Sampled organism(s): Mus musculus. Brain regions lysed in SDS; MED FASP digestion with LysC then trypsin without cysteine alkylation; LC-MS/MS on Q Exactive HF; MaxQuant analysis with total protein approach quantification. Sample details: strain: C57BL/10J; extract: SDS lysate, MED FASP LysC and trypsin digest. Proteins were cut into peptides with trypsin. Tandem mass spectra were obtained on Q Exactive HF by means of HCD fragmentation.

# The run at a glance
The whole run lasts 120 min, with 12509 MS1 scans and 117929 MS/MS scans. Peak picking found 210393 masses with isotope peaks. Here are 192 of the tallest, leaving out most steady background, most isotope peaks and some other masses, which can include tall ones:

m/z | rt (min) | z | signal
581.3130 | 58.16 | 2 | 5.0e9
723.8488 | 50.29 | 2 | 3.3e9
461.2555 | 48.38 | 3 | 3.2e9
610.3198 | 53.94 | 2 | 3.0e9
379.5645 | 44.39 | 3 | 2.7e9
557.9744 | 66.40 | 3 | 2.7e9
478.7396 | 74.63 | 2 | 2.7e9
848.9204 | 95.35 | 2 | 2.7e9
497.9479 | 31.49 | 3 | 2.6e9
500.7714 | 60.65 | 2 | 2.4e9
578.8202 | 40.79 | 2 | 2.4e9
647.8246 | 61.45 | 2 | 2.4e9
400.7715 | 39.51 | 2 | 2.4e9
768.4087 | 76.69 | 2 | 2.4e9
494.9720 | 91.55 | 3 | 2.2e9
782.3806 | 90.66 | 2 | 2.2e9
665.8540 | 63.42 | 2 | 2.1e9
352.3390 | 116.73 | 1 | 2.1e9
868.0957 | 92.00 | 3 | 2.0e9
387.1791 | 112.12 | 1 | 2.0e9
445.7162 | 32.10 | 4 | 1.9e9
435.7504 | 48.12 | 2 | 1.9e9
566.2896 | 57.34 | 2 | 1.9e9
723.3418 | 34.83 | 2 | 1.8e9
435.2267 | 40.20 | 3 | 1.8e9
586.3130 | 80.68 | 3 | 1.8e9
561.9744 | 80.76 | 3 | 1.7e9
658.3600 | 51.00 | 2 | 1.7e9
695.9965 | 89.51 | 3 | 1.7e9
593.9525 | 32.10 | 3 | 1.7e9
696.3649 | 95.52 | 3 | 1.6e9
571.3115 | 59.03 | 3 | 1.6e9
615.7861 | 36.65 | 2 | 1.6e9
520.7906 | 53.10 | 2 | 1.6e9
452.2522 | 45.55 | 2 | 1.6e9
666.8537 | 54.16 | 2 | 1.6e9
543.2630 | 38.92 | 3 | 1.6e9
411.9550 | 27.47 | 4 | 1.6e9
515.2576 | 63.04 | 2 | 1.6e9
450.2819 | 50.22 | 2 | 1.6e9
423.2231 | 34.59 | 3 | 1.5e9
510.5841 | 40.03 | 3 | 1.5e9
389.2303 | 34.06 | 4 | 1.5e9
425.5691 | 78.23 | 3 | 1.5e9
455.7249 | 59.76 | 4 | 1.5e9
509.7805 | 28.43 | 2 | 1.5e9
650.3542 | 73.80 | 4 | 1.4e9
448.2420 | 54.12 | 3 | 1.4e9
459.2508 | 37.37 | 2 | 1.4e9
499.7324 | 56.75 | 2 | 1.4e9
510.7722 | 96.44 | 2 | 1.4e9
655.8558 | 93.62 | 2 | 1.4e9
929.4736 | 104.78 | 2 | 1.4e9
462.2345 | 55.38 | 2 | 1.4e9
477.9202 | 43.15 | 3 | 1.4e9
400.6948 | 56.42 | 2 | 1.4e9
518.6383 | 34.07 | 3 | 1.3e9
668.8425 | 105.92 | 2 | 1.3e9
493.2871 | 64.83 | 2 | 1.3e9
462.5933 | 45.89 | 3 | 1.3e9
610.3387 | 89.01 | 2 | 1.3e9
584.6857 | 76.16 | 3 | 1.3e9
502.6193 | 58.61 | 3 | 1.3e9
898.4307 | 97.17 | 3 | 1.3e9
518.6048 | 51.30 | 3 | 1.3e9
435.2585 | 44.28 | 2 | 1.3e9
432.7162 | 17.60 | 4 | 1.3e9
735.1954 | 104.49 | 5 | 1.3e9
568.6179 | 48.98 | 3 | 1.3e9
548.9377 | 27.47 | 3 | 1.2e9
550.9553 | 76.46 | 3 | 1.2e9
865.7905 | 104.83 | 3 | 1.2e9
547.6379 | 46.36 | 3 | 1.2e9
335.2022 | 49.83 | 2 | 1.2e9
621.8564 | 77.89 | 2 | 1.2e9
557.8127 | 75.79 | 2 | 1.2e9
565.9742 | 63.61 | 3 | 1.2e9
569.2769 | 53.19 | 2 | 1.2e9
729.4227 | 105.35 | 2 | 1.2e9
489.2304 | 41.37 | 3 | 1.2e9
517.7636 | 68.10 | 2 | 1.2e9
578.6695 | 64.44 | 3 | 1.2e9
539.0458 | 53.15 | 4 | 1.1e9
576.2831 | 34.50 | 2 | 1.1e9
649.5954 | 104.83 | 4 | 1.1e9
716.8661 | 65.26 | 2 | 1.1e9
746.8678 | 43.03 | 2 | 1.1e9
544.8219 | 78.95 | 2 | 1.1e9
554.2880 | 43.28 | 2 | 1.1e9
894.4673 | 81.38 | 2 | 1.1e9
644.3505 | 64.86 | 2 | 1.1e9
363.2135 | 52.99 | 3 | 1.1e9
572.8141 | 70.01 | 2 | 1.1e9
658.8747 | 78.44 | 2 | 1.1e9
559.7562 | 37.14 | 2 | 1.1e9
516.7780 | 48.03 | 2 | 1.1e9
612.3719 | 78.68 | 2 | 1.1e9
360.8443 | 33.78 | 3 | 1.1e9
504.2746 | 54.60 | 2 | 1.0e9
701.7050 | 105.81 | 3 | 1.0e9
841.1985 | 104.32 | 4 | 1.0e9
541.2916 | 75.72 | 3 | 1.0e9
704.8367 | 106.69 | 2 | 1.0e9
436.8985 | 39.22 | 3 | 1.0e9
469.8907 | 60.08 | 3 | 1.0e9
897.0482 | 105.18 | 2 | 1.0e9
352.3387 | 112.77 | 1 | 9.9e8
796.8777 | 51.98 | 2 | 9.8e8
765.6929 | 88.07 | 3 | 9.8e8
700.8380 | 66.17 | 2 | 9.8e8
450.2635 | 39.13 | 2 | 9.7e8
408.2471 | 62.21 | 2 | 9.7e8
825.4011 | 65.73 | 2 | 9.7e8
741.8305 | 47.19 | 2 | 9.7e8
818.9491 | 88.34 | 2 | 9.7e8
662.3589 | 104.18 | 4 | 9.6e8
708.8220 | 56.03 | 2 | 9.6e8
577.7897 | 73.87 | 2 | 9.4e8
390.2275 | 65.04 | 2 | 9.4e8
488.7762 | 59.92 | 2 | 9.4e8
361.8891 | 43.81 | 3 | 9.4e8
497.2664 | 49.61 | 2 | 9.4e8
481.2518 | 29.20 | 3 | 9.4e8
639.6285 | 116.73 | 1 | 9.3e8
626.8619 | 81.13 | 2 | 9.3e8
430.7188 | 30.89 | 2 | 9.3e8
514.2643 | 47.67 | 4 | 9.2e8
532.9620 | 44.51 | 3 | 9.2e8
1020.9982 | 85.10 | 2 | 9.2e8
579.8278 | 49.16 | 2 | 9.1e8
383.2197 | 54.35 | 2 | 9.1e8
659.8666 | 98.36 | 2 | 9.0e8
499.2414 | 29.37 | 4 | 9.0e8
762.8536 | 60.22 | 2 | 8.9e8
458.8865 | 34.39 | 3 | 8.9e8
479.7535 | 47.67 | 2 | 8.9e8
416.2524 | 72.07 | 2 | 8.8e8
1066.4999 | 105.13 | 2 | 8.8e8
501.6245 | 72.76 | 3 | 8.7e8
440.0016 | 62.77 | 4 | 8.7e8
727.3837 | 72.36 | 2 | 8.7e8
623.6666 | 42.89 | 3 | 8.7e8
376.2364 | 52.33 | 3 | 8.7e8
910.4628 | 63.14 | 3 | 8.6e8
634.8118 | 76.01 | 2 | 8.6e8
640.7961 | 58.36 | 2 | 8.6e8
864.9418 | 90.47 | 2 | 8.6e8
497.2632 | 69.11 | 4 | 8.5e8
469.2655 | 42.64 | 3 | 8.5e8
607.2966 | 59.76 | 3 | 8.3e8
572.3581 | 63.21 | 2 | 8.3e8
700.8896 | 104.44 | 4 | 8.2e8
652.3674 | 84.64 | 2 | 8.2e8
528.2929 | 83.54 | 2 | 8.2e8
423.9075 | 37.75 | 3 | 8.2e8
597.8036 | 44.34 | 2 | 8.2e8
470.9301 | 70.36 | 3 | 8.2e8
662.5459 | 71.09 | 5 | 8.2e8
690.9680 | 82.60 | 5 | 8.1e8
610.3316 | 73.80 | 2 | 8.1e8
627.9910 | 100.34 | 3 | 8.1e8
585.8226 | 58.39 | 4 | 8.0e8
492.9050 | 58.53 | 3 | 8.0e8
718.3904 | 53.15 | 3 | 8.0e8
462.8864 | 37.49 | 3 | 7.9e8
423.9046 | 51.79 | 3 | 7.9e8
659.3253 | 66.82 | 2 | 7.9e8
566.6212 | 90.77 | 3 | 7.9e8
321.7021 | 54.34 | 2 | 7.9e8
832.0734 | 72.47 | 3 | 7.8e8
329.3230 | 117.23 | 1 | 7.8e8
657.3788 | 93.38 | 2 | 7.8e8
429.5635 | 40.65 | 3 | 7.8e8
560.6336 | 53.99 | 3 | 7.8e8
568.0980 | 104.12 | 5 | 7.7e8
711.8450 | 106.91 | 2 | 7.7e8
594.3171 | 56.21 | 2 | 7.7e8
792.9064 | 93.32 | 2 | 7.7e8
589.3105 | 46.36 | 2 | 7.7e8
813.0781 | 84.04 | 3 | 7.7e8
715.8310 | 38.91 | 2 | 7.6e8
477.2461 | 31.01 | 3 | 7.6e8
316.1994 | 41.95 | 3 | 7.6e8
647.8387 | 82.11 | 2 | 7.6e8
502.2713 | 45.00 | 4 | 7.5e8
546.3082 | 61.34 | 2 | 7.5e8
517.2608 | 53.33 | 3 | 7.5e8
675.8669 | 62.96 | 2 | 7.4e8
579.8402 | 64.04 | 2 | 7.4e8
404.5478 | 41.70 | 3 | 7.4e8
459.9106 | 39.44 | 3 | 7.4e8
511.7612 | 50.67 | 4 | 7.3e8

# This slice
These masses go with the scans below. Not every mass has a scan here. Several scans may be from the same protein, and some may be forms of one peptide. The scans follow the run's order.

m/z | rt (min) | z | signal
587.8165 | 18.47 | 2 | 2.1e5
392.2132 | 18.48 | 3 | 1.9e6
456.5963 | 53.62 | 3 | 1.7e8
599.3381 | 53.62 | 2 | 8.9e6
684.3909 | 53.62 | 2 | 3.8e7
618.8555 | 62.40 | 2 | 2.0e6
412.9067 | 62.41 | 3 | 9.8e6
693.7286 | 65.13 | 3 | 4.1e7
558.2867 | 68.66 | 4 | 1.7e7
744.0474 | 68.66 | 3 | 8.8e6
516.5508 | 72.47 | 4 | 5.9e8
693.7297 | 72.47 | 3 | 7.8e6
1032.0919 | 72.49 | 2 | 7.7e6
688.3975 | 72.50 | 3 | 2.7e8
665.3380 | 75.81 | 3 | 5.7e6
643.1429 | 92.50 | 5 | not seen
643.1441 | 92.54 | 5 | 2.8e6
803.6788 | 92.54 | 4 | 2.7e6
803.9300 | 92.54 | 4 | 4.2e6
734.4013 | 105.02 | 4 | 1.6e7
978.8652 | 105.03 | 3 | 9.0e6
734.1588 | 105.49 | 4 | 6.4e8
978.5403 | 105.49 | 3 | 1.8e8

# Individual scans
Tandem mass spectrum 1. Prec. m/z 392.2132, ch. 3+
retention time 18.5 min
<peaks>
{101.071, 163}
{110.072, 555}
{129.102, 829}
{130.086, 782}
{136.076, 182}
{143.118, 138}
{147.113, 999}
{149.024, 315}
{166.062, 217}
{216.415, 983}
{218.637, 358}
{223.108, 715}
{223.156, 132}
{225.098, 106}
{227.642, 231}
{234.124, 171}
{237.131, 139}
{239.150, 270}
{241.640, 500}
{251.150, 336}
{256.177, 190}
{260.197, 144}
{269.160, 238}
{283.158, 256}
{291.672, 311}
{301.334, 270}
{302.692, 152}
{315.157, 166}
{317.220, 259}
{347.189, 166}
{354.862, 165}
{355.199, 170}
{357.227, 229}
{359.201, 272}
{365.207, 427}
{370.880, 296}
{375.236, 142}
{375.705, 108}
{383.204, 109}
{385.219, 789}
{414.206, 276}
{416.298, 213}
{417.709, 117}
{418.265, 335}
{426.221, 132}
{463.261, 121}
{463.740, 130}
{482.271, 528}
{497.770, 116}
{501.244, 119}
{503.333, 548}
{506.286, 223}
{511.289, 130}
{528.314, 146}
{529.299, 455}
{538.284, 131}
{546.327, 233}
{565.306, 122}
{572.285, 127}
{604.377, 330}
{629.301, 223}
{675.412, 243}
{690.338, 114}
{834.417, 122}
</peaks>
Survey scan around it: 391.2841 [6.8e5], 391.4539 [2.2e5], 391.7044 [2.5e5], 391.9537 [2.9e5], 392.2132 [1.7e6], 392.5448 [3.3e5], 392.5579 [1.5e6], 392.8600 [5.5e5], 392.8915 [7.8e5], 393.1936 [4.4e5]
Identified fragments:
mz,ion
147.11,y1
260.20,y2
317.22,y3
418.27,y4
546.33,y5
538.28,y9²⁺
256.18,b2
385.22,b3
482.27,b4
241.64,b4²⁺
629.30,b5
315.16,b5²⁺
129.10,y1-H2O
130.09,y1-NH3
528.31,y5-H2O
529.30,y5-NH3
506.29,y9-CH4SO²⁺
239.15,b2-NH3
565.31,b5-CH4SO
357.23,a3
370.88,precursor-CH4SO³⁺
383.20,int REP
101.07,immonium Q
Candidates:
- VREPM[Oxidation]QTGIK, 0.98
Source protein: ATP synthase F(1) complex subunit alpha, mitochondrial (Atp5f1a, Q03265)

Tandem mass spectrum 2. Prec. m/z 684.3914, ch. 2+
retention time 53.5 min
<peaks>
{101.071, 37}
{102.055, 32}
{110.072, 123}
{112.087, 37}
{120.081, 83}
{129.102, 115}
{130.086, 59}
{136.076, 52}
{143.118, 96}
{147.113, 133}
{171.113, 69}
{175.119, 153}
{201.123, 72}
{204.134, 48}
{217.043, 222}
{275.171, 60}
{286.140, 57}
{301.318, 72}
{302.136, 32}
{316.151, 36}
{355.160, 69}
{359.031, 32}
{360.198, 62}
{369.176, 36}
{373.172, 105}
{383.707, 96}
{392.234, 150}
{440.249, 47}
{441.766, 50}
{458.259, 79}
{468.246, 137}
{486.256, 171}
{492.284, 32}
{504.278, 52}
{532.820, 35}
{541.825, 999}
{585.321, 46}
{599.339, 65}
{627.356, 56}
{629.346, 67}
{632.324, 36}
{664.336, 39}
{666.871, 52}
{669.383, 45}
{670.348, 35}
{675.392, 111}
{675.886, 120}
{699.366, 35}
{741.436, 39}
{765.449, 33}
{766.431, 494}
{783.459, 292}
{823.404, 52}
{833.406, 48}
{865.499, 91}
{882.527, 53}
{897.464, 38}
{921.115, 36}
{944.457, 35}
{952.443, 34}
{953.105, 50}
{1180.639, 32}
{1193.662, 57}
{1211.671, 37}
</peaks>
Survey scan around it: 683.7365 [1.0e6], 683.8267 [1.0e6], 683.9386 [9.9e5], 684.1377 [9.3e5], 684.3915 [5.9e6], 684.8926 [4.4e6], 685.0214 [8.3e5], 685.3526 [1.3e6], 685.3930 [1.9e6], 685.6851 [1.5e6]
Identified fragments:
mz,ion
175.12,y1
360.20,y3
783.46,y7
392.23,y7²⁺
882.53,y8
441.77,y8²⁺
541.83,y10²⁺
599.34,y11²⁺
171.11,b2
286.14,b3
373.17,b4
486.26,b5
585.32,b6
1193.66,b12
669.38,y6-NH3
766.43,y7-NH3
865.50,y8-NH3
532.82,y10-H2O²⁺
1180.64,y11-NH3
355.16,b4-H2O
468.25,b5-H2O
143.12,a2
458.26,a5
675.39,precursor-H2O²⁺
201.12,int SL
302.14,int VDS
316.15,int DSL
101.07,immonium Q
112.09,immonium R-NH3
Candidates:
- AVDSLVPIGRGQR, 0.99
Source protein: ATP synthase F(1) complex subunit alpha, mitochondrial (Atp5f1a, Q03265)

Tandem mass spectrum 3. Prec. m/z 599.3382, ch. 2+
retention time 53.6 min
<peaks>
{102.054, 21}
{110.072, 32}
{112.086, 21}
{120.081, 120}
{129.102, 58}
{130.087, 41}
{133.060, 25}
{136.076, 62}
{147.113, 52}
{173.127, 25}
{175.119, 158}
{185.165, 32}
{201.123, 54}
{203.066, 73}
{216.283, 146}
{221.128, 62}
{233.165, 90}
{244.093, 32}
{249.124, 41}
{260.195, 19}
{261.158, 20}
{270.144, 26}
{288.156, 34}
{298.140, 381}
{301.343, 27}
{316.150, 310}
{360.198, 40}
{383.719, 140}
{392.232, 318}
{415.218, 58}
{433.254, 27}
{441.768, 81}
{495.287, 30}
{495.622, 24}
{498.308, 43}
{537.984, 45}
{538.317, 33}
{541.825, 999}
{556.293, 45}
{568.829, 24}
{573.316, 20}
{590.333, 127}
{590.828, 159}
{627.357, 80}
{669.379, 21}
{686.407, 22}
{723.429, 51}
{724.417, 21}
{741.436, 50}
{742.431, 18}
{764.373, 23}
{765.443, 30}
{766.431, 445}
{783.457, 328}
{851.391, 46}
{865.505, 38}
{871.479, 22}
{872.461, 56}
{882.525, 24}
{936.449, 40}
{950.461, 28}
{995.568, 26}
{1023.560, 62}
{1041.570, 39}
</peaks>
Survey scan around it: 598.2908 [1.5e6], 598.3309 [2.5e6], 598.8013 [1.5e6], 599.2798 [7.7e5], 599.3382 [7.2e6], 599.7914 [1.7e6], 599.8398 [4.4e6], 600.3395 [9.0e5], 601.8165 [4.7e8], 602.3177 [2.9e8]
Relative to scan 2, this peptide measures about 170.11 Da lighter. The two peak together, so the shorter may have broken off the longer in the ion source. Shared peaks include that scan's y1, y3, y7, y7²⁺, y8, y8²⁺ and y10²⁺. Shifted by that mass: scan 2's b4 to 203.07 (b2 here), b5 to 316.15 (b3 here), b6 to 415.22 (b4 here), b12 to 1023.56 (b10 here).
Identified fragments:
mz,ion
175.12,y1
360.20,y3
573.32,y5
686.41,y6
783.46,y7
392.23,y7²⁺
882.53,y8
441.77,y8²⁺
498.31,y9²⁺
541.83,y10²⁺
203.07,b2
316.15,b3
415.22,b4
1023.56,b10
556.29,y5-NH3
669.38,y6-NH3
766.43,y7-NH3
383.72,y7-NH3²⁺
865.51,y8-NH3
433.25,y8-NH3²⁺
298.14,b3-H2O
288.16,a3
995.57,a10
590.33,precursor-H2O²⁺
590.83,precursor-NH3²⁺
173.13,int SL-CO
201.12,int SL
112.09,immonium R-NH3
Candidates:
- DSLVPIGRGQR, 0.99
Source protein: ATP synthase F(1) complex subunit alpha, mitochondrial (Atp5f1a, Q03265)

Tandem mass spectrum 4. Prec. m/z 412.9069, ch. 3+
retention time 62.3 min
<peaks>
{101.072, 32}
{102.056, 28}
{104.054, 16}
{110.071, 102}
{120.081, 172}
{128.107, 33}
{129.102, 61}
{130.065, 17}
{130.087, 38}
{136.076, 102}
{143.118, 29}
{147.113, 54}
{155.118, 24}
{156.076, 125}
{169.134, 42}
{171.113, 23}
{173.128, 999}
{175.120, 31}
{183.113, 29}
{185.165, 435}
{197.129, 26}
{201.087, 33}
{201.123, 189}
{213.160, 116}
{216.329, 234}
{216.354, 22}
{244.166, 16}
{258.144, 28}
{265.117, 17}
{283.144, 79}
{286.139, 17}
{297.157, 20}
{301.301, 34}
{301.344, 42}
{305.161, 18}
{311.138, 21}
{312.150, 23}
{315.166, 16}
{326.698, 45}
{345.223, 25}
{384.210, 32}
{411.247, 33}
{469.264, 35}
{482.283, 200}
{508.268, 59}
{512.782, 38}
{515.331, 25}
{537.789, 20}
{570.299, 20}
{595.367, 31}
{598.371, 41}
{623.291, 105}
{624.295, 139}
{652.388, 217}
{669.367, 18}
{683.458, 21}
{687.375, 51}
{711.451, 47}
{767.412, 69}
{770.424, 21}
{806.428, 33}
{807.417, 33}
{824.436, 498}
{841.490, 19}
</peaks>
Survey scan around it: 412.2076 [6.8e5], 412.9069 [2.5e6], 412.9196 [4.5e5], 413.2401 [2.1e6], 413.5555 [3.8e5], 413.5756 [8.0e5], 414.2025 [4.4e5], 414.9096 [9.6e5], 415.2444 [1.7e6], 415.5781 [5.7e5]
Identified fragments:
mz,ion
156.08,y1
411.25,y3
482.28,y4
595.37,y5
652.39,y6
326.70,y6²⁺
767.41,y7
384.21,y7²⁺
824.44,y8
469.26,y9²⁺
512.78,y10²⁺
213.16,b2
806.43,y8-H2O
807.42,y8-NH3
185.17,a2
258.14,int SIG
286.14,int IGD
110.07,immonium H
Candidates:
- VLSIGDGIARVH, 0.99
Source protein: ATP synthase F(1) complex subunit alpha, mitochondrial (Atp5f1a, Q03265)

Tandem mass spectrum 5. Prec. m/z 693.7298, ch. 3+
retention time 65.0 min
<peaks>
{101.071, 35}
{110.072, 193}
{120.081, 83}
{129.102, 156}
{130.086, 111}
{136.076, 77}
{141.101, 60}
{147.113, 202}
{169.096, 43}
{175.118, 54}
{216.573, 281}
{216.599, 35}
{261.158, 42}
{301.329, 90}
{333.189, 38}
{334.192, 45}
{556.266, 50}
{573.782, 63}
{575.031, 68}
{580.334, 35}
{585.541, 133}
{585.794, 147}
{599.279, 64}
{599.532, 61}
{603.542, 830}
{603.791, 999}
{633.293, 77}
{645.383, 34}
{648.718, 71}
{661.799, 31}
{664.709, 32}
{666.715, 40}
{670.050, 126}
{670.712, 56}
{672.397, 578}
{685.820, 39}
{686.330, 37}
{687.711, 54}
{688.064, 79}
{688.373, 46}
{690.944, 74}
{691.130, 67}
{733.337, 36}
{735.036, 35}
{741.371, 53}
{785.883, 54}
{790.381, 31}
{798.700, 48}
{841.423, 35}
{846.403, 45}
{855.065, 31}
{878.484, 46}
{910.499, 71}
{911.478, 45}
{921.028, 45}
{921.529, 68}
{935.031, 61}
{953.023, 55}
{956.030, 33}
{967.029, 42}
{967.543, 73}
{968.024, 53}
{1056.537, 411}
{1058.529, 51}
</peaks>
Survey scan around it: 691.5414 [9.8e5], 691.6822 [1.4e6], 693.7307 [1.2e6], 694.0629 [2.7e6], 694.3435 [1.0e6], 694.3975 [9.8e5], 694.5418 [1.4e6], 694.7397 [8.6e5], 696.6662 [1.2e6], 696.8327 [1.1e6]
Identified fragments:
mz,ion
147.11,y1
956.03,y17²⁺
670.05,y18³⁺
169.10,b2
645.38,b12²⁺
910.50,b17²⁺
967.03,b18²⁺
129.10,y1-H2O
130.09,y1-NH3
1058.53,y9-NH3
141.10,a2
672.40,precursor-CH4SO³⁺
687.71,precursor-H2O³⁺
688.06,precursor-NH3³⁺
101.07,immonium Q
Candidates:
- APGIIPRISVREPM[Oxidation]QTGIK, 0.60
- something unlisted, 0.40
Source protein: ATP synthase F(1) complex subunit alpha, mitochondrial (Atp5f1a, Q03265), if the peptide is right

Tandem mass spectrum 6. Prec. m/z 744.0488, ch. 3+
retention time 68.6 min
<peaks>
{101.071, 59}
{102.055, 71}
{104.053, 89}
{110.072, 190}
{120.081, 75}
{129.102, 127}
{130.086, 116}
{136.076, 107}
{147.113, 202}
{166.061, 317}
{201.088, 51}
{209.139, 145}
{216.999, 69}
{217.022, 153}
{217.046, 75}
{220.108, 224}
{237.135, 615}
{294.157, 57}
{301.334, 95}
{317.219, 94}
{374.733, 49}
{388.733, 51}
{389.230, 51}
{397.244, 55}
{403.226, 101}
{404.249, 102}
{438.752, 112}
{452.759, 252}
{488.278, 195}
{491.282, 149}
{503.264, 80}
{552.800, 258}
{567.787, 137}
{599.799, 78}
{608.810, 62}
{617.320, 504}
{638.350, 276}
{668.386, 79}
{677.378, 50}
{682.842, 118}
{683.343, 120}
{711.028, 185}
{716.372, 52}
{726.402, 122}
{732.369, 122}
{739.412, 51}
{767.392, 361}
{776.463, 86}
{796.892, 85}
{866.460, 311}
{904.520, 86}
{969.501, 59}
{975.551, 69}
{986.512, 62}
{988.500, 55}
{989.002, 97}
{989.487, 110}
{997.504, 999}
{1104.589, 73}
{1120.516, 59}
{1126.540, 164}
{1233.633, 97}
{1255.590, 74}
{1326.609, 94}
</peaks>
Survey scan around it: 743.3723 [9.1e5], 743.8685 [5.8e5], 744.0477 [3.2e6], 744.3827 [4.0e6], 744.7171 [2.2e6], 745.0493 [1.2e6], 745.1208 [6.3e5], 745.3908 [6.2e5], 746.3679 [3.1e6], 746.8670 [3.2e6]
Identified fragments:
mz,ion
147.11,y1
317.22,y3
404.25,y4
491.28,y5
638.35,y6
767.39,y7
866.46,y8
997.50,y9
1126.54,y10
1255.59,y11
1326.61,y12
711.03,y19³⁺
237.14,b2
294.16,b3
677.38,b6
776.46,b7
388.73,b7²⁺
904.52,b8
452.76,b8²⁺
975.55,b9
488.28,b9²⁺
1104.59,b10
552.80,b10²⁺
1233.63,b11
617.32,b11²⁺
682.84,b12²⁺
732.37,b13²⁺
796.89,b14²⁺
129.10,y1-H2O
130.09,y1-NH3
988.50,y18-H2O²⁺
989.00,y18-NH3²⁺
389.23,b4-H2O
608.81,b11-NH3²⁺
209.14,a2
201.09,int AE
101.07,immonium Q
102.06,immonium E
104.05,immonium M
110.07,immonium H
120.08,immonium F
683.34,b12²⁺ 13C
Candidates:
- VHGLRNVQAEEMVEFSSGLK, 0.99
Source protein: ATP synthase F(1) complex subunit alpha, mitochondrial (Atp5f1a, Q03265)

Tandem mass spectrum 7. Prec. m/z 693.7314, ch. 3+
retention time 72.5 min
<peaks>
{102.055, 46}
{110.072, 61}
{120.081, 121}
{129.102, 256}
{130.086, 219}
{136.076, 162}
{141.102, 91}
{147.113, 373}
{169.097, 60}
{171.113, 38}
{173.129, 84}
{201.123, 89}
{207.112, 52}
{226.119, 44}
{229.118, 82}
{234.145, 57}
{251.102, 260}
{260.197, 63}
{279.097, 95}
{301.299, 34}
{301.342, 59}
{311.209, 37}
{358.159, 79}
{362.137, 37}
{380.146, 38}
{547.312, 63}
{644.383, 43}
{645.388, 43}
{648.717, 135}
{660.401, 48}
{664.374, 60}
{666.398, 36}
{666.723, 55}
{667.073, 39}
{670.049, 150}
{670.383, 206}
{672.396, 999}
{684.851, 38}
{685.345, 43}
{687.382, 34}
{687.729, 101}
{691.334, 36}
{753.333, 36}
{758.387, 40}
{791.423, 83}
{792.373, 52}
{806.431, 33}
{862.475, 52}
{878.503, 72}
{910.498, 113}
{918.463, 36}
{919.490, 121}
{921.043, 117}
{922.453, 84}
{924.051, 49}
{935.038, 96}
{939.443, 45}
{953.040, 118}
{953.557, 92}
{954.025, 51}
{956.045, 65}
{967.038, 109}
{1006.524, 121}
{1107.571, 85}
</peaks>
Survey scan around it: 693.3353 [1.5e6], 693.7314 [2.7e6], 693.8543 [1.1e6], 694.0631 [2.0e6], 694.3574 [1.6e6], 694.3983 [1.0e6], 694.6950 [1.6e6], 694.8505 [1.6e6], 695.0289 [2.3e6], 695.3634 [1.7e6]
Identified fragments:
mz,ion
147.11,y1
260.20,y2
956.05,y17²⁺
670.05,y18³⁺
169.10,b2
226.12,b3
645.39,b12²⁺
910.50,b17²⁺
967.04,b18²⁺
129.10,y1-H2O
130.09,y1-NH3
201.12,y4-NH3²⁺
862.48,y15-NH3²⁺
924.05,y17-CH4SO²⁺
141.10,a2
672.40,precursor-CH4SO³⁺
687.73,precursor-H2O³⁺
102.06,immonium E
670.38,y18³⁺ 13C
Candidates:
- APGIIPRISVREPM[Oxidation]QTGIK, 0.90
Source protein: ATP synthase F(1) complex subunit alpha, mitochondrial (Atp5f1a, Q03265)
Probable second peptide in the scan: DYTSGAMLTGELK/2 at m/z 693.33, with b2 279.10, b3 380.15, y5 547.31, y9 919.49, y10 1006.52, y11 1107.57

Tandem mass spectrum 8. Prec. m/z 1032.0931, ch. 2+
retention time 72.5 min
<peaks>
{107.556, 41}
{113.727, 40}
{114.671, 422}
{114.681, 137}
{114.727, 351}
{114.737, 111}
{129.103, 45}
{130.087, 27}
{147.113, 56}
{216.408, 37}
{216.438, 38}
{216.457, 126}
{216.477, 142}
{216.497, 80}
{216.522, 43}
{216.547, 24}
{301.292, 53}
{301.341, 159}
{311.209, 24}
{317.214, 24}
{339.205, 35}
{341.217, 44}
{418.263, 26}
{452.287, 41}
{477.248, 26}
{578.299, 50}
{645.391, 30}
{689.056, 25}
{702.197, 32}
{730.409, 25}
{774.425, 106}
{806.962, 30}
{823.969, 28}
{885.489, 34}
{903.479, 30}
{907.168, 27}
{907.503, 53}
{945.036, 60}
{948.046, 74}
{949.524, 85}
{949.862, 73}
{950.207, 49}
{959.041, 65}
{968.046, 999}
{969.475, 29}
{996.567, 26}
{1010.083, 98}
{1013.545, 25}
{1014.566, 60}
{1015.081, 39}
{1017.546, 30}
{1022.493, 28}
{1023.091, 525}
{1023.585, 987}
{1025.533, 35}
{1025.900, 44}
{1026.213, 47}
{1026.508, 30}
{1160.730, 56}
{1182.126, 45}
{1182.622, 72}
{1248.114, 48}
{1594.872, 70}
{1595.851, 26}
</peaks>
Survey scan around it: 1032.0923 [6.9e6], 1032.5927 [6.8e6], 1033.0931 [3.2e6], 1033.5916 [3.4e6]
Relative to scan 7, the neutral mass is about 16.00 Da lighter. The peaks in common include that scan's b12²⁺ and y1. Moved by the same mass, divided by the ion's charge: that scan's b18²⁺ to 959.04, y17²⁺ to 948.05.
Identified fragments:
mz,ion
147.11,y1
317.21,y3
418.26,y4
774.43,y7
948.05,y17²⁺
996.57,y18²⁺
339.21,b4
452.29,b5
1160.73,b11
645.39,b12²⁺
959.04,b18²⁺
129.10,y1-H2O
130.09,y1-NH3
1594.87,y14-NH3
311.21,a4
1023.09,precursor-H2O²⁺
1023.59,precursor-NH3²⁺
Candidates:
- APGIIPRISVREPMQTGIK, 0.99
Source protein: ATP synthase F(1) complex subunit alpha, mitochondrial (Atp5f1a, Q03265)

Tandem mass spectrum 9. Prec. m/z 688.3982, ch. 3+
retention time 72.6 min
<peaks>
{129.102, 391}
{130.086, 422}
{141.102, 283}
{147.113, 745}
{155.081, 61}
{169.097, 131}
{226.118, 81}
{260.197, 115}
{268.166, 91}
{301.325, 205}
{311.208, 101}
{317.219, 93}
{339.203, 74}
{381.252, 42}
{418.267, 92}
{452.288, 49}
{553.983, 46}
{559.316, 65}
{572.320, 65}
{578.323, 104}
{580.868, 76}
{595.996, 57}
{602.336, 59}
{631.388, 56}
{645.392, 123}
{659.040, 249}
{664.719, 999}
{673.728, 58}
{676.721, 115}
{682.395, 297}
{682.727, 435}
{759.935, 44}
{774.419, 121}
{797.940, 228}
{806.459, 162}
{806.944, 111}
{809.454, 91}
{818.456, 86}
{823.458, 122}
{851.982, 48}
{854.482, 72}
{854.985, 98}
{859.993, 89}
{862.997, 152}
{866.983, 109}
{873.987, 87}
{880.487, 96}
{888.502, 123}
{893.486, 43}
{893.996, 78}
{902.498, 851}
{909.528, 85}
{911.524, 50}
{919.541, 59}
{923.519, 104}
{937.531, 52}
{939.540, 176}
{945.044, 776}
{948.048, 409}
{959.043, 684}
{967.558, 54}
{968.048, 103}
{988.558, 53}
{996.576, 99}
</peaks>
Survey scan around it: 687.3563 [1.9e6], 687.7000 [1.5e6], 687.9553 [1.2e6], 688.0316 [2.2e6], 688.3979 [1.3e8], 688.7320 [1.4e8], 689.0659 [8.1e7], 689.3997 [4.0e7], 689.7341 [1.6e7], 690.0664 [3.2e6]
Same neutral mass as scan 8, at another charge and at about the same time. The peaks in common include scan 8's b12²⁺, b18²⁺, y1, y3, y4, y7, y17²⁺ and y18²⁺.
Identified fragments:
mz,ion
147.11,y1
260.20,y2
317.22,y3
418.27,y4
774.42,y7
806.46,y14²⁺
863.00,y15²⁺
919.54,y16²⁺
948.05,y17²⁺
996.58,y18²⁺
664.72,y18³⁺
169.10,b2
226.12,b3
339.20,b4
452.29,b5
580.87,b11²⁺
645.39,b12²⁺
823.46,b15²⁺
873.99,b16²⁺
902.50,b17²⁺
959.04,b18²⁺
129.10,y1-H2O
130.09,y1-NH3
797.94,y14-NH3²⁺
854.48,y15-NH3²⁺
939.54,y17-NH3²⁺
893.49,b17-H2O²⁺
141.10,a2
311.21,a4
682.40,precursor-H2O³⁺
682.73,precursor-NH3³⁺
155.08,int PG
268.17,int PGI
381.25,int PGII
854.99,y15-NH3²⁺ 13C
Candidates:
- APGIIPRISVREPMQTGIK, 0.99
Source protein: ATP synthase F(1) complex subunit alpha, mitochondrial (Atp5f1a, Q03265)

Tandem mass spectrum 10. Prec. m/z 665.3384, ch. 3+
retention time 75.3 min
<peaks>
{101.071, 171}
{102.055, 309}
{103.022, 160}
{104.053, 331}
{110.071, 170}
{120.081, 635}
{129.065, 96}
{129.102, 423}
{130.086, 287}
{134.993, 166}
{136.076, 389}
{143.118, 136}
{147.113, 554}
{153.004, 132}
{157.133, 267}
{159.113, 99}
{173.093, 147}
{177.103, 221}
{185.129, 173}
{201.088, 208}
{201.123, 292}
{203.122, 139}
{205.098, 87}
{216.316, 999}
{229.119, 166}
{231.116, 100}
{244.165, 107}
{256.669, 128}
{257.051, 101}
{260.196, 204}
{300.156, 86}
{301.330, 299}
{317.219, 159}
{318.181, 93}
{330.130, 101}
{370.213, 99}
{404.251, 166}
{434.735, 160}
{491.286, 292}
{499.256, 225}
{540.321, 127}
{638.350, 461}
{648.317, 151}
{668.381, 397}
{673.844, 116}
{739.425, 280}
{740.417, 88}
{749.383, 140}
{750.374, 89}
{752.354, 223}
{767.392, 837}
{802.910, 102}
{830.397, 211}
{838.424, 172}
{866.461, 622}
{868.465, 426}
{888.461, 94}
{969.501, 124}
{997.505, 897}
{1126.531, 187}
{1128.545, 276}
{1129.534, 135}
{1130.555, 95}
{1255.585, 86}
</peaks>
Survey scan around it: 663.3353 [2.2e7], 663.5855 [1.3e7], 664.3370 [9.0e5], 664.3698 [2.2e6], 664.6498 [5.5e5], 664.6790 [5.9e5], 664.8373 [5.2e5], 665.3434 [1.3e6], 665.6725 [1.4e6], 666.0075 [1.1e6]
Against scan 6, the neutral mass is about 236.13 Da lighter. Recurring here: scan 6's y1, y3, y4, y5, y6, y7, y8 and y11. Shifted by that mass, divided by the ion's charge: that scan's b7 to 540.32 (b5 here), b8 to 668.38 (b6 here), b9 to 739.43 (b7 here), b9²⁺ to 370.21 (b7²⁺ here), b10 to 868.47 (b8 here).
Identified fragments:
mz,ion
147.11,y1
260.20,y2
317.22,y3
159.11,y3²⁺
404.25,y4
491.29,y5
638.35,y6
767.39,y7
866.46,y8
1255.59,y11
540.32,b5
668.38,b6
739.43,b7
370.21,b7²⁺
868.47,b8
434.74,b8²⁺
997.51,b9
499.26,b9²⁺
1128.55,b10
129.10,y1-H2O
130.09,y1-NH3
749.38,y7-H2O
830.40,b15-H2O²⁺
143.12,a2
173.09,int AE-CO
201.09,int AE
201.12,int VE-CO
203.12,int MV-CO
229.12,int VE
231.12,int MV
330.13,int AEE
101.07,immonium Q
102.06,immonium E
104.05,immonium M
120.08,immonium F
Candidates:
- GLRNVQAEEMVEFSSGLK, 0.99
Source protein: ATP synthase F(1) complex subunit alpha, mitochondrial (Atp5f1a, Q03265)

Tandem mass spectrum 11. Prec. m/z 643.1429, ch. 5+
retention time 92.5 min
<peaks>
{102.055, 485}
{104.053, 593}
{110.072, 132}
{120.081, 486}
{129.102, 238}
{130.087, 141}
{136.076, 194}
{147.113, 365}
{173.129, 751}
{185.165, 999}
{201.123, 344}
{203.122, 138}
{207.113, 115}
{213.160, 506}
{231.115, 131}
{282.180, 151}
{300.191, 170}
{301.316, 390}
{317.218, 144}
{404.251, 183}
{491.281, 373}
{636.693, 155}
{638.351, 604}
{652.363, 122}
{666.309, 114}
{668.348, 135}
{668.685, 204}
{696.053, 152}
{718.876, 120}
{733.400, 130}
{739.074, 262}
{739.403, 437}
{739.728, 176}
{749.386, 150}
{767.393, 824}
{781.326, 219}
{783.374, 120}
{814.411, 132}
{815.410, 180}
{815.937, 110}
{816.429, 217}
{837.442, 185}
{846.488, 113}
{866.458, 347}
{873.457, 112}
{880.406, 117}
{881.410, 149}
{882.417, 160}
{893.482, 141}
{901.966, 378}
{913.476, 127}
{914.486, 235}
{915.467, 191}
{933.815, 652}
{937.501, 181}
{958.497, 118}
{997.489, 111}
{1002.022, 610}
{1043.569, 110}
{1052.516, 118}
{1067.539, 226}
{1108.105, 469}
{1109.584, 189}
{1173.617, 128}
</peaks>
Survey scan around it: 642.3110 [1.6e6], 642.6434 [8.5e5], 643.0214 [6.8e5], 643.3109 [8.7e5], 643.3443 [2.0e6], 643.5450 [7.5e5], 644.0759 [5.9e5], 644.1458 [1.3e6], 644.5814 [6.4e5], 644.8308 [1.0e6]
Relative to scan 6, this peptide measures about 981.55 Da heavier. Recurring here: scan 6's y1, y3, y4, y5, y6, y7, y8 and y9. Moved by the same mass, divided by the ion's charge: that scan's b10²⁺ to 1043.57 (b20²⁺ here), b11²⁺ to 1108.11 (b21²⁺ here), b12²⁺ to 1173.62 (b22²⁺ here).
Identified fragments:
mz,ion
147.11,y1
317.22,y3
404.25,y4
491.28,y5
638.35,y6
767.39,y7
866.46,y8
997.49,y9
933.82,y26³⁺
213.16,b2
300.19,b3
1043.57,b20²⁺
696.05,b20³⁺
1108.11,b21²⁺
739.07,b21³⁺
1173.62,b22²⁺
129.10,y1-H2O
130.09,y1-NH3
749.39,y7-H2O
282.18,b3-H2O
185.17,a2
173.13,int LS-CO
201.12,int LS
203.12,int MV-CO
231.12,int MV
102.06,immonium E
104.05,immonium M
110.07,immonium H
120.08,immonium F
739.40,b21³⁺ 13C
Candidates:
- VLSIGDGIARVHGLRNVQAEEMVEFSSGLK, 0.90
Source protein: ATP synthase F(1) complex subunit alpha, mitochondrial (Atp5f1a, Q03265)
Probable second peptide in the scan: YSHVDLVVMVDGFEGEK/3 at m/z 641.98, with y6 666.31, b7 814.41, y8 880.41, b8 913.48

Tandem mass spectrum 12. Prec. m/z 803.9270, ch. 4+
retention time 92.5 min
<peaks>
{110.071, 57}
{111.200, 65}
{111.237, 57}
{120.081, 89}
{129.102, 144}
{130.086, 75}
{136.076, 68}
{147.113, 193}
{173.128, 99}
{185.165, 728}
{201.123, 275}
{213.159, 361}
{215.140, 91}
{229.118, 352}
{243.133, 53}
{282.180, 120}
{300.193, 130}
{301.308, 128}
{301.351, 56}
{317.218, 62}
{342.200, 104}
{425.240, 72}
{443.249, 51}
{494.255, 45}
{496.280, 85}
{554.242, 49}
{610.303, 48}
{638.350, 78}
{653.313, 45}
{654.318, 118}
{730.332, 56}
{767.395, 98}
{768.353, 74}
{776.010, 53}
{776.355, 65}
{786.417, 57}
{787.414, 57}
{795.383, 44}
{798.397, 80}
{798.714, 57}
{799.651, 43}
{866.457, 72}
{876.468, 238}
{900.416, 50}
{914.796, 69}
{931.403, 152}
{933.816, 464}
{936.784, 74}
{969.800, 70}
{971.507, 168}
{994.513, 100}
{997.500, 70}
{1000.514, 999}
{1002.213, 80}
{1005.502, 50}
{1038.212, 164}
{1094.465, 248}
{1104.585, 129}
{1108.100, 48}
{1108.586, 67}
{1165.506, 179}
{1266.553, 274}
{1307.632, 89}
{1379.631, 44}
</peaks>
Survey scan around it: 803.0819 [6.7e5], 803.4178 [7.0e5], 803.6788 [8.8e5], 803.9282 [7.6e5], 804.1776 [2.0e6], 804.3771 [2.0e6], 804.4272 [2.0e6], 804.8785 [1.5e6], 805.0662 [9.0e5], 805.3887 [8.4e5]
Identified fragments:
mz,ion
147.11,y1
317.22,y3
638.35,y6
767.40,y7
866.46,y8
997.50,y9
876.47,y24³⁺
914.80,y25³⁺
933.82,y26³⁺
971.51,y27³⁺
1000.51,y28³⁺
1038.21,y29³⁺
213.16,b2
300.19,b3
1108.10,b21²⁺
129.10,y1-H2O
130.09,y1-NH3
282.18,b3-H2O
185.17,a2
173.13,int LS-CO
201.12,int LS
229.12,int VE
110.07,immonium H
120.08,immonium F
Candidates:
- VLSIGDGIARVHGLRNVQAEEMVEFSSGLK as its M+1 isotope, 0.85
- something unlisted, 0.15
Source protein: ATP synthase F(1) complex subunit alpha, mitochondrial (Atp5f1a, Q03265)

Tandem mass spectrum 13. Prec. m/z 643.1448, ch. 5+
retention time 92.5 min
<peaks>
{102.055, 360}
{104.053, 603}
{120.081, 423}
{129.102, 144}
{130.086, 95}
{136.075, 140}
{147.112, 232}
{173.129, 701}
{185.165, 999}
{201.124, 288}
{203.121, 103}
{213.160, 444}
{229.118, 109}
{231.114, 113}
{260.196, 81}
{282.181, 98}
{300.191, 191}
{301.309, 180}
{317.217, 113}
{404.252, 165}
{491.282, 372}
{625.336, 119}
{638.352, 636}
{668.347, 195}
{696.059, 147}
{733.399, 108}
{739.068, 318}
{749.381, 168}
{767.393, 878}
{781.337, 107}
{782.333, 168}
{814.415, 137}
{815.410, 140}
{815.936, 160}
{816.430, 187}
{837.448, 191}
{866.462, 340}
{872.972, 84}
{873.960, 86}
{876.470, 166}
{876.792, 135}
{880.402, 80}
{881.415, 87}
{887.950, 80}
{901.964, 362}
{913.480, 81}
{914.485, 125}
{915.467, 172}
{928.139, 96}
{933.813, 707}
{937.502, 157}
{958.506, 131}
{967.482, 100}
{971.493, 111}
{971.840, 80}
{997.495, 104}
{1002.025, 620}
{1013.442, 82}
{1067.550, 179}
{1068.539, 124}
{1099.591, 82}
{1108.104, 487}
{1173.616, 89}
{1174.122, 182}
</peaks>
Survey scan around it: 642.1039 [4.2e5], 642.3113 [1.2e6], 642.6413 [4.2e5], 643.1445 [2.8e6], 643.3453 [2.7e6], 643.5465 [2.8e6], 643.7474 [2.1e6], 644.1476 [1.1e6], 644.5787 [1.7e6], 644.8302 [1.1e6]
The same precursor as scan 11 and at about the same time. Shared peaks include scan 11's y3, y4, y5, y6, y7, y8, y9 and y26³⁺.
Identified fragments:
mz,ion
147.11,y1
260.20,y2
317.22,y3
404.25,y4
491.28,y5
638.35,y6
767.39,y7
866.46,y8
997.50,y9
876.47,y24³⁺
933.81,y26³⁺
971.49,y27³⁺
213.16,b2
300.19,b3
696.06,b20³⁺
1108.10,b21²⁺
739.07,b21³⁺
1173.62,b22²⁺
129.10,y1-H2O
130.09,y1-NH3
749.38,y7-H2O
282.18,b3-H2O
1099.59,b21-NH3²⁺
185.17,a2
173.13,int LS-CO
201.12,int LS
203.12,int MV-CO
229.12,int VE
231.11,int MV
102.06,immonium E
104.05,immonium M
120.08,immonium F
1174.12,b22²⁺ 13C
Candidates:
- VLSIGDGIARVHGLRNVQAEEMVEFSSGLK, 0.90
Source protein: ATP synthase F(1) complex subunit alpha, mitochondrial (Atp5f1a, Q03265)

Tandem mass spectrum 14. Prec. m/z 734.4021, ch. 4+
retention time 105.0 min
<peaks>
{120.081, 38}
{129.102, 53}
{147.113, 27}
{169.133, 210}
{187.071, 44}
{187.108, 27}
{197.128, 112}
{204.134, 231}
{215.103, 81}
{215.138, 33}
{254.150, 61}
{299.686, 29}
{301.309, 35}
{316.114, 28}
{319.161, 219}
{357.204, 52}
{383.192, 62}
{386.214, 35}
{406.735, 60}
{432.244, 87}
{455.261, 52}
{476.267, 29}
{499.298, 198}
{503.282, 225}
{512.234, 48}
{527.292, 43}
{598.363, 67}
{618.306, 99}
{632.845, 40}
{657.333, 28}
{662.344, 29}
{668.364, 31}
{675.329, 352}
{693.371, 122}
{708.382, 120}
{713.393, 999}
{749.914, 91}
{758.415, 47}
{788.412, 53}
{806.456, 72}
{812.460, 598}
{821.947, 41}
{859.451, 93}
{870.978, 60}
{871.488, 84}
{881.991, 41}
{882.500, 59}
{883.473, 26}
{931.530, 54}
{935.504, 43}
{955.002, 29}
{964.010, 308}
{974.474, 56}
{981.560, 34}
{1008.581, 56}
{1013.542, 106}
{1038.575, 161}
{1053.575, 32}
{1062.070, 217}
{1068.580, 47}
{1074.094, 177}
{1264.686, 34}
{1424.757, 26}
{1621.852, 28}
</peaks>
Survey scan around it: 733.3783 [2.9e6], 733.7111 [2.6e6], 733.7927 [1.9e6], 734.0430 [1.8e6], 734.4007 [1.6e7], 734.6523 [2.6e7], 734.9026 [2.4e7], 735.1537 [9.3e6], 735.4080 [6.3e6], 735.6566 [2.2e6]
Identified fragments:
mz,ion
147.11,y1
204.13,y2
319.16,y3
432.24,y4
503.28,y5
618.31,y6
675.33,y7
788.41,y8
859.45,y9
974.47,y10
693.37,y14²⁺
749.91,y15²⁺
806.46,y16²⁺
870.98,y17²⁺
935.50,y18²⁺
964.01,y19²⁺
1013.54,y20²⁺
1062.07,y21²⁺
708.38,y21³⁺
386.21,b4
499.30,b5
598.36,b6
299.69,b6²⁺
713.39,b7
357.20,b7²⁺
812.46,b8
406.74,b8²⁺
455.26,b9²⁺
1008.58,b10
662.34,b13²⁺
881.99,b17²⁺
931.53,b18²⁺
1038.58,b20²⁺
1074.09,b21²⁺
129.10,y1-H2O
187.11,y2-NH3
955.00,y19-H2O²⁺
169.13,int VP-CO
187.07,int GE
197.13,int VP
215.10,int VD
254.15,int PVG
316.11,int GEE
383.19,int PVGE
512.23,int PVGEE
882.50,b17²⁺ 13C
Candidates:
- RTGAIVDVPVGEELLGRVVDALGN[Deamidated]AIDGK, 0.99
Source protein: ATP synthase F(1) complex subunit alpha, mitochondrial (Atp5f1a, Q03265)

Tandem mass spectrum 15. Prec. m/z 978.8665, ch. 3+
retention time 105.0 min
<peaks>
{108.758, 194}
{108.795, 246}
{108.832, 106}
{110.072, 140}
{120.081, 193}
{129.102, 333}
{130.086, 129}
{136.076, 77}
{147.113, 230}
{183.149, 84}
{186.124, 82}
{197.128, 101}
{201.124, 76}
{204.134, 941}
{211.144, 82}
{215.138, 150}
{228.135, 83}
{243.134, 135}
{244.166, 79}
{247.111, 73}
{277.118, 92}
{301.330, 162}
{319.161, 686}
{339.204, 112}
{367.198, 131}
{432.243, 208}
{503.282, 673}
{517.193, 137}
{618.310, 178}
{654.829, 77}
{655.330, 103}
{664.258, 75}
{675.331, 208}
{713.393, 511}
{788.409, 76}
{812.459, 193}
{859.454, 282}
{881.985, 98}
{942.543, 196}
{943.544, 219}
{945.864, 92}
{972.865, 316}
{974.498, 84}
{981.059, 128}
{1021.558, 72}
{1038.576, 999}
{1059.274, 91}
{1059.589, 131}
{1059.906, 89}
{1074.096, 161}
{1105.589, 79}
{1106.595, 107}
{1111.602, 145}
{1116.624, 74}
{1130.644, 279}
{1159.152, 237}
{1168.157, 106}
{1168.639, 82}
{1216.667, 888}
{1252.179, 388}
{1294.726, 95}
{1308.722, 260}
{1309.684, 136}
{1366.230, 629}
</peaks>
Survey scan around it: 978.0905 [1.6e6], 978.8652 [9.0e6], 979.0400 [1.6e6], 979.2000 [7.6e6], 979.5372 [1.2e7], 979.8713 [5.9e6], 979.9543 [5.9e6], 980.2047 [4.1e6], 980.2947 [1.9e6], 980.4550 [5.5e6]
The same neutral mass as scan 14, at another charge and at about the same time. Recurring here: that scan's y2, y3, y4, y5, y6, y7, y8 and y9.
Identified fragments:
mz,ion
147.11,y1
204.13,y2
319.16,y3
432.24,y4
503.28,y5
618.31,y6
675.33,y7
788.41,y8
859.45,y9
1111.60,y22²⁺
713.39,b7
812.46,b8
881.99,b17²⁺
981.06,b19²⁺
1038.58,b20²⁺
1074.10,b21²⁺
1130.64,b22²⁺
1159.15,b23²⁺
1216.67,b24²⁺
1252.18,b25²⁺
1308.72,b26²⁺
1366.23,b27²⁺
129.10,y1-H2O
130.09,y1-NH3
186.12,y2-H2O
972.87,precursor-H2O³⁺
197.13,int VP
215.14,int EL-CO
243.13,int EL
Candidates:
- RTGAIVDVPVGEELLGRVVDALGN[Deamidated]AIDGK, 0.90
Source protein: ATP synthase F(1) complex subunit alpha, mitochondrial (Atp5f1a, Q03265)

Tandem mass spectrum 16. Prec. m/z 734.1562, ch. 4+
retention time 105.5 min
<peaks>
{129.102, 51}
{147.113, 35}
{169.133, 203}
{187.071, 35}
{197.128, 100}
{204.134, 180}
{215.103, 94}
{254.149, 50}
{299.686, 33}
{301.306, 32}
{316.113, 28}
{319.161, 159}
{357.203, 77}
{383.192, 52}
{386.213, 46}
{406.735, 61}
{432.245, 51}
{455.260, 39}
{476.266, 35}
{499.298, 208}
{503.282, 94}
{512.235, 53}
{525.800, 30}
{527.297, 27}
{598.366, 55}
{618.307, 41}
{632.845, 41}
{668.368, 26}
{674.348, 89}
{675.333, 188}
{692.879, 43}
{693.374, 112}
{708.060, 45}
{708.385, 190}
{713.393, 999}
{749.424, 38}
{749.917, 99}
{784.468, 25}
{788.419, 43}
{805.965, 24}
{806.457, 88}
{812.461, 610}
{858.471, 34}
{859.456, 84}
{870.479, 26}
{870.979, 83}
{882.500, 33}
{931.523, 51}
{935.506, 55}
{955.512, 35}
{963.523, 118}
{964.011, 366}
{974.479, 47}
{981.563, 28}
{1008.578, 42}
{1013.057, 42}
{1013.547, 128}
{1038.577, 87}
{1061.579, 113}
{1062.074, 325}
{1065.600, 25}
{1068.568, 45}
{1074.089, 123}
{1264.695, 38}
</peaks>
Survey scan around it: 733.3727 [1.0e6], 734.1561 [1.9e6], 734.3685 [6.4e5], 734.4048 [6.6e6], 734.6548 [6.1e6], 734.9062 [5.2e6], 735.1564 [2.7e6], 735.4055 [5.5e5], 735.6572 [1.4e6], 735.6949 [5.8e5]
Relative to scan 15, the neutral mass is about 0.98 Da lighter. Shared peaks include scan 15's b8, b20²⁺, b21²⁺, y1, y2, y3, y4 and y5. Moved by the same mass: that scan's y7 to 674.35, y9 to 858.47.
Identified fragments:
mz,ion
147.11,y1
204.13,y2
319.16,y3
432.25,y4
503.28,y5
674.35,y7
858.47,y9
692.88,y14²⁺
749.42,y15²⁺
805.97,y16²⁺
870.48,y17²⁺
963.52,y19²⁺
1013.06,y20²⁺
1061.58,y21²⁺
708.06,y21³⁺
386.21,b4
499.30,b5
598.37,b6
299.69,b6²⁺
713.39,b7
357.20,b7²⁺
812.46,b8
406.74,b8²⁺
455.26,b9²⁺
1008.58,b10
1065.60,b11
931.52,b18²⁺
1038.58,b20²⁺
1074.09,b21²⁺
129.10,y1-H2O
784.47,a8
169.13,int VP-CO
187.07,int GE
197.13,int VP
215.10,int VD
254.15,int PVG
316.11,int GEE
383.19,int PVGE
512.24,int PVGEE
Candidates:
- RTGAIVDVPVGEELLGRVVDALGNAIDGK, 0.99
Source protein: ATP synthase F(1) complex subunit alpha, mitochondrial (Atp5f1a, Q03265)

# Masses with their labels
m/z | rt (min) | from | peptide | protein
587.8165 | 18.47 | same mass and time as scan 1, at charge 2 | VREPM[Oxidation]QTGIK | Atp5f1a
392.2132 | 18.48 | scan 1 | VREPM[Oxidation]QTGIK | Atp5f1a
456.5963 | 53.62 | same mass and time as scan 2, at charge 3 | AVDSLVPIGRGQR | Atp5f1a
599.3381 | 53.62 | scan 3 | DSLVPIGRGQR | Atp5f1a
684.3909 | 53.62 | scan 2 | AVDSLVPIGRGQR | Atp5f1a
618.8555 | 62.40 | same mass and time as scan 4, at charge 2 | VLSIGDGIARVH | Atp5f1a
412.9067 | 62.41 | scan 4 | VLSIGDGIARVH | Atp5f1a
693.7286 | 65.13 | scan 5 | APGIIPRISVREPM[Oxidation]QTGIK (uncertain) | Atp5f1a, if the peptide is right
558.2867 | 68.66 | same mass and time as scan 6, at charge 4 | VHGLRNVQAEEMVEFSSGLK | Atp5f1a
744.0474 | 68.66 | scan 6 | VHGLRNVQAEEMVEFSSGLK | Atp5f1a
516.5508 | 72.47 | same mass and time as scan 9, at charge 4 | APGIIPRISVREPMQTGIK | Atp5f1a
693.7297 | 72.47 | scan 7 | APGIIPRISVREPM[Oxidation]QTGIK | Atp5f1a
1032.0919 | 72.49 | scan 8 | APGIIPRISVREPMQTGIK | Atp5f1a
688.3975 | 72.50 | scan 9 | APGIIPRISVREPMQTGIK | Atp5f1a
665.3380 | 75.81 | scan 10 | GLRNVQAEEMVEFSSGLK | Atp5f1a
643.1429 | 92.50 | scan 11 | VLSIGDGIARVHGLRNVQAEEMVEFSSGLK | Atp5f1a
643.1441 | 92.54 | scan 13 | VLSIGDGIARVHGLRNVQAEEMVEFSSGLK | Atp5f1a
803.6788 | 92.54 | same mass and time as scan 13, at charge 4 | VLSIGDGIARVHGLRNVQAEEMVEFSSGLK | Atp5f1a
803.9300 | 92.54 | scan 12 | VLSIGDGIARVHGLRNVQAEEMVEFSSGLK as its M+1 isotope | Atp5f1a
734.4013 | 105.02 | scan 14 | RTGAIVDVPVGEELLGRVVDALGN[Deamidated]AIDGK | Atp5f1a
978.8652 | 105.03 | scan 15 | RTGAIVDVPVGEELLGRVVDALGN[Deamidated]AIDGK | Atp5f1a
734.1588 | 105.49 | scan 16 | RTGAIVDVPVGEELLGRVVDALGNAIDGK | Atp5f1a
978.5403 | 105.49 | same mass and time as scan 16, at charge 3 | RTGAIVDVPVGEELLGRVVDALGNAIDGK | Atp5f1a

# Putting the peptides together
- Scans 1, 2, 3, 4, 6, 7, 8, 9, 10, 11, 12, 13, 14, 15 and 16: 9 peptides of ATP synthase F(1) complex subunit alpha, mitochondrial (Atp5f1a, Q03265). These scans cover residues 74-103, 133-161 and 176-207 of its 553 residues. Scan 5 may belong here too.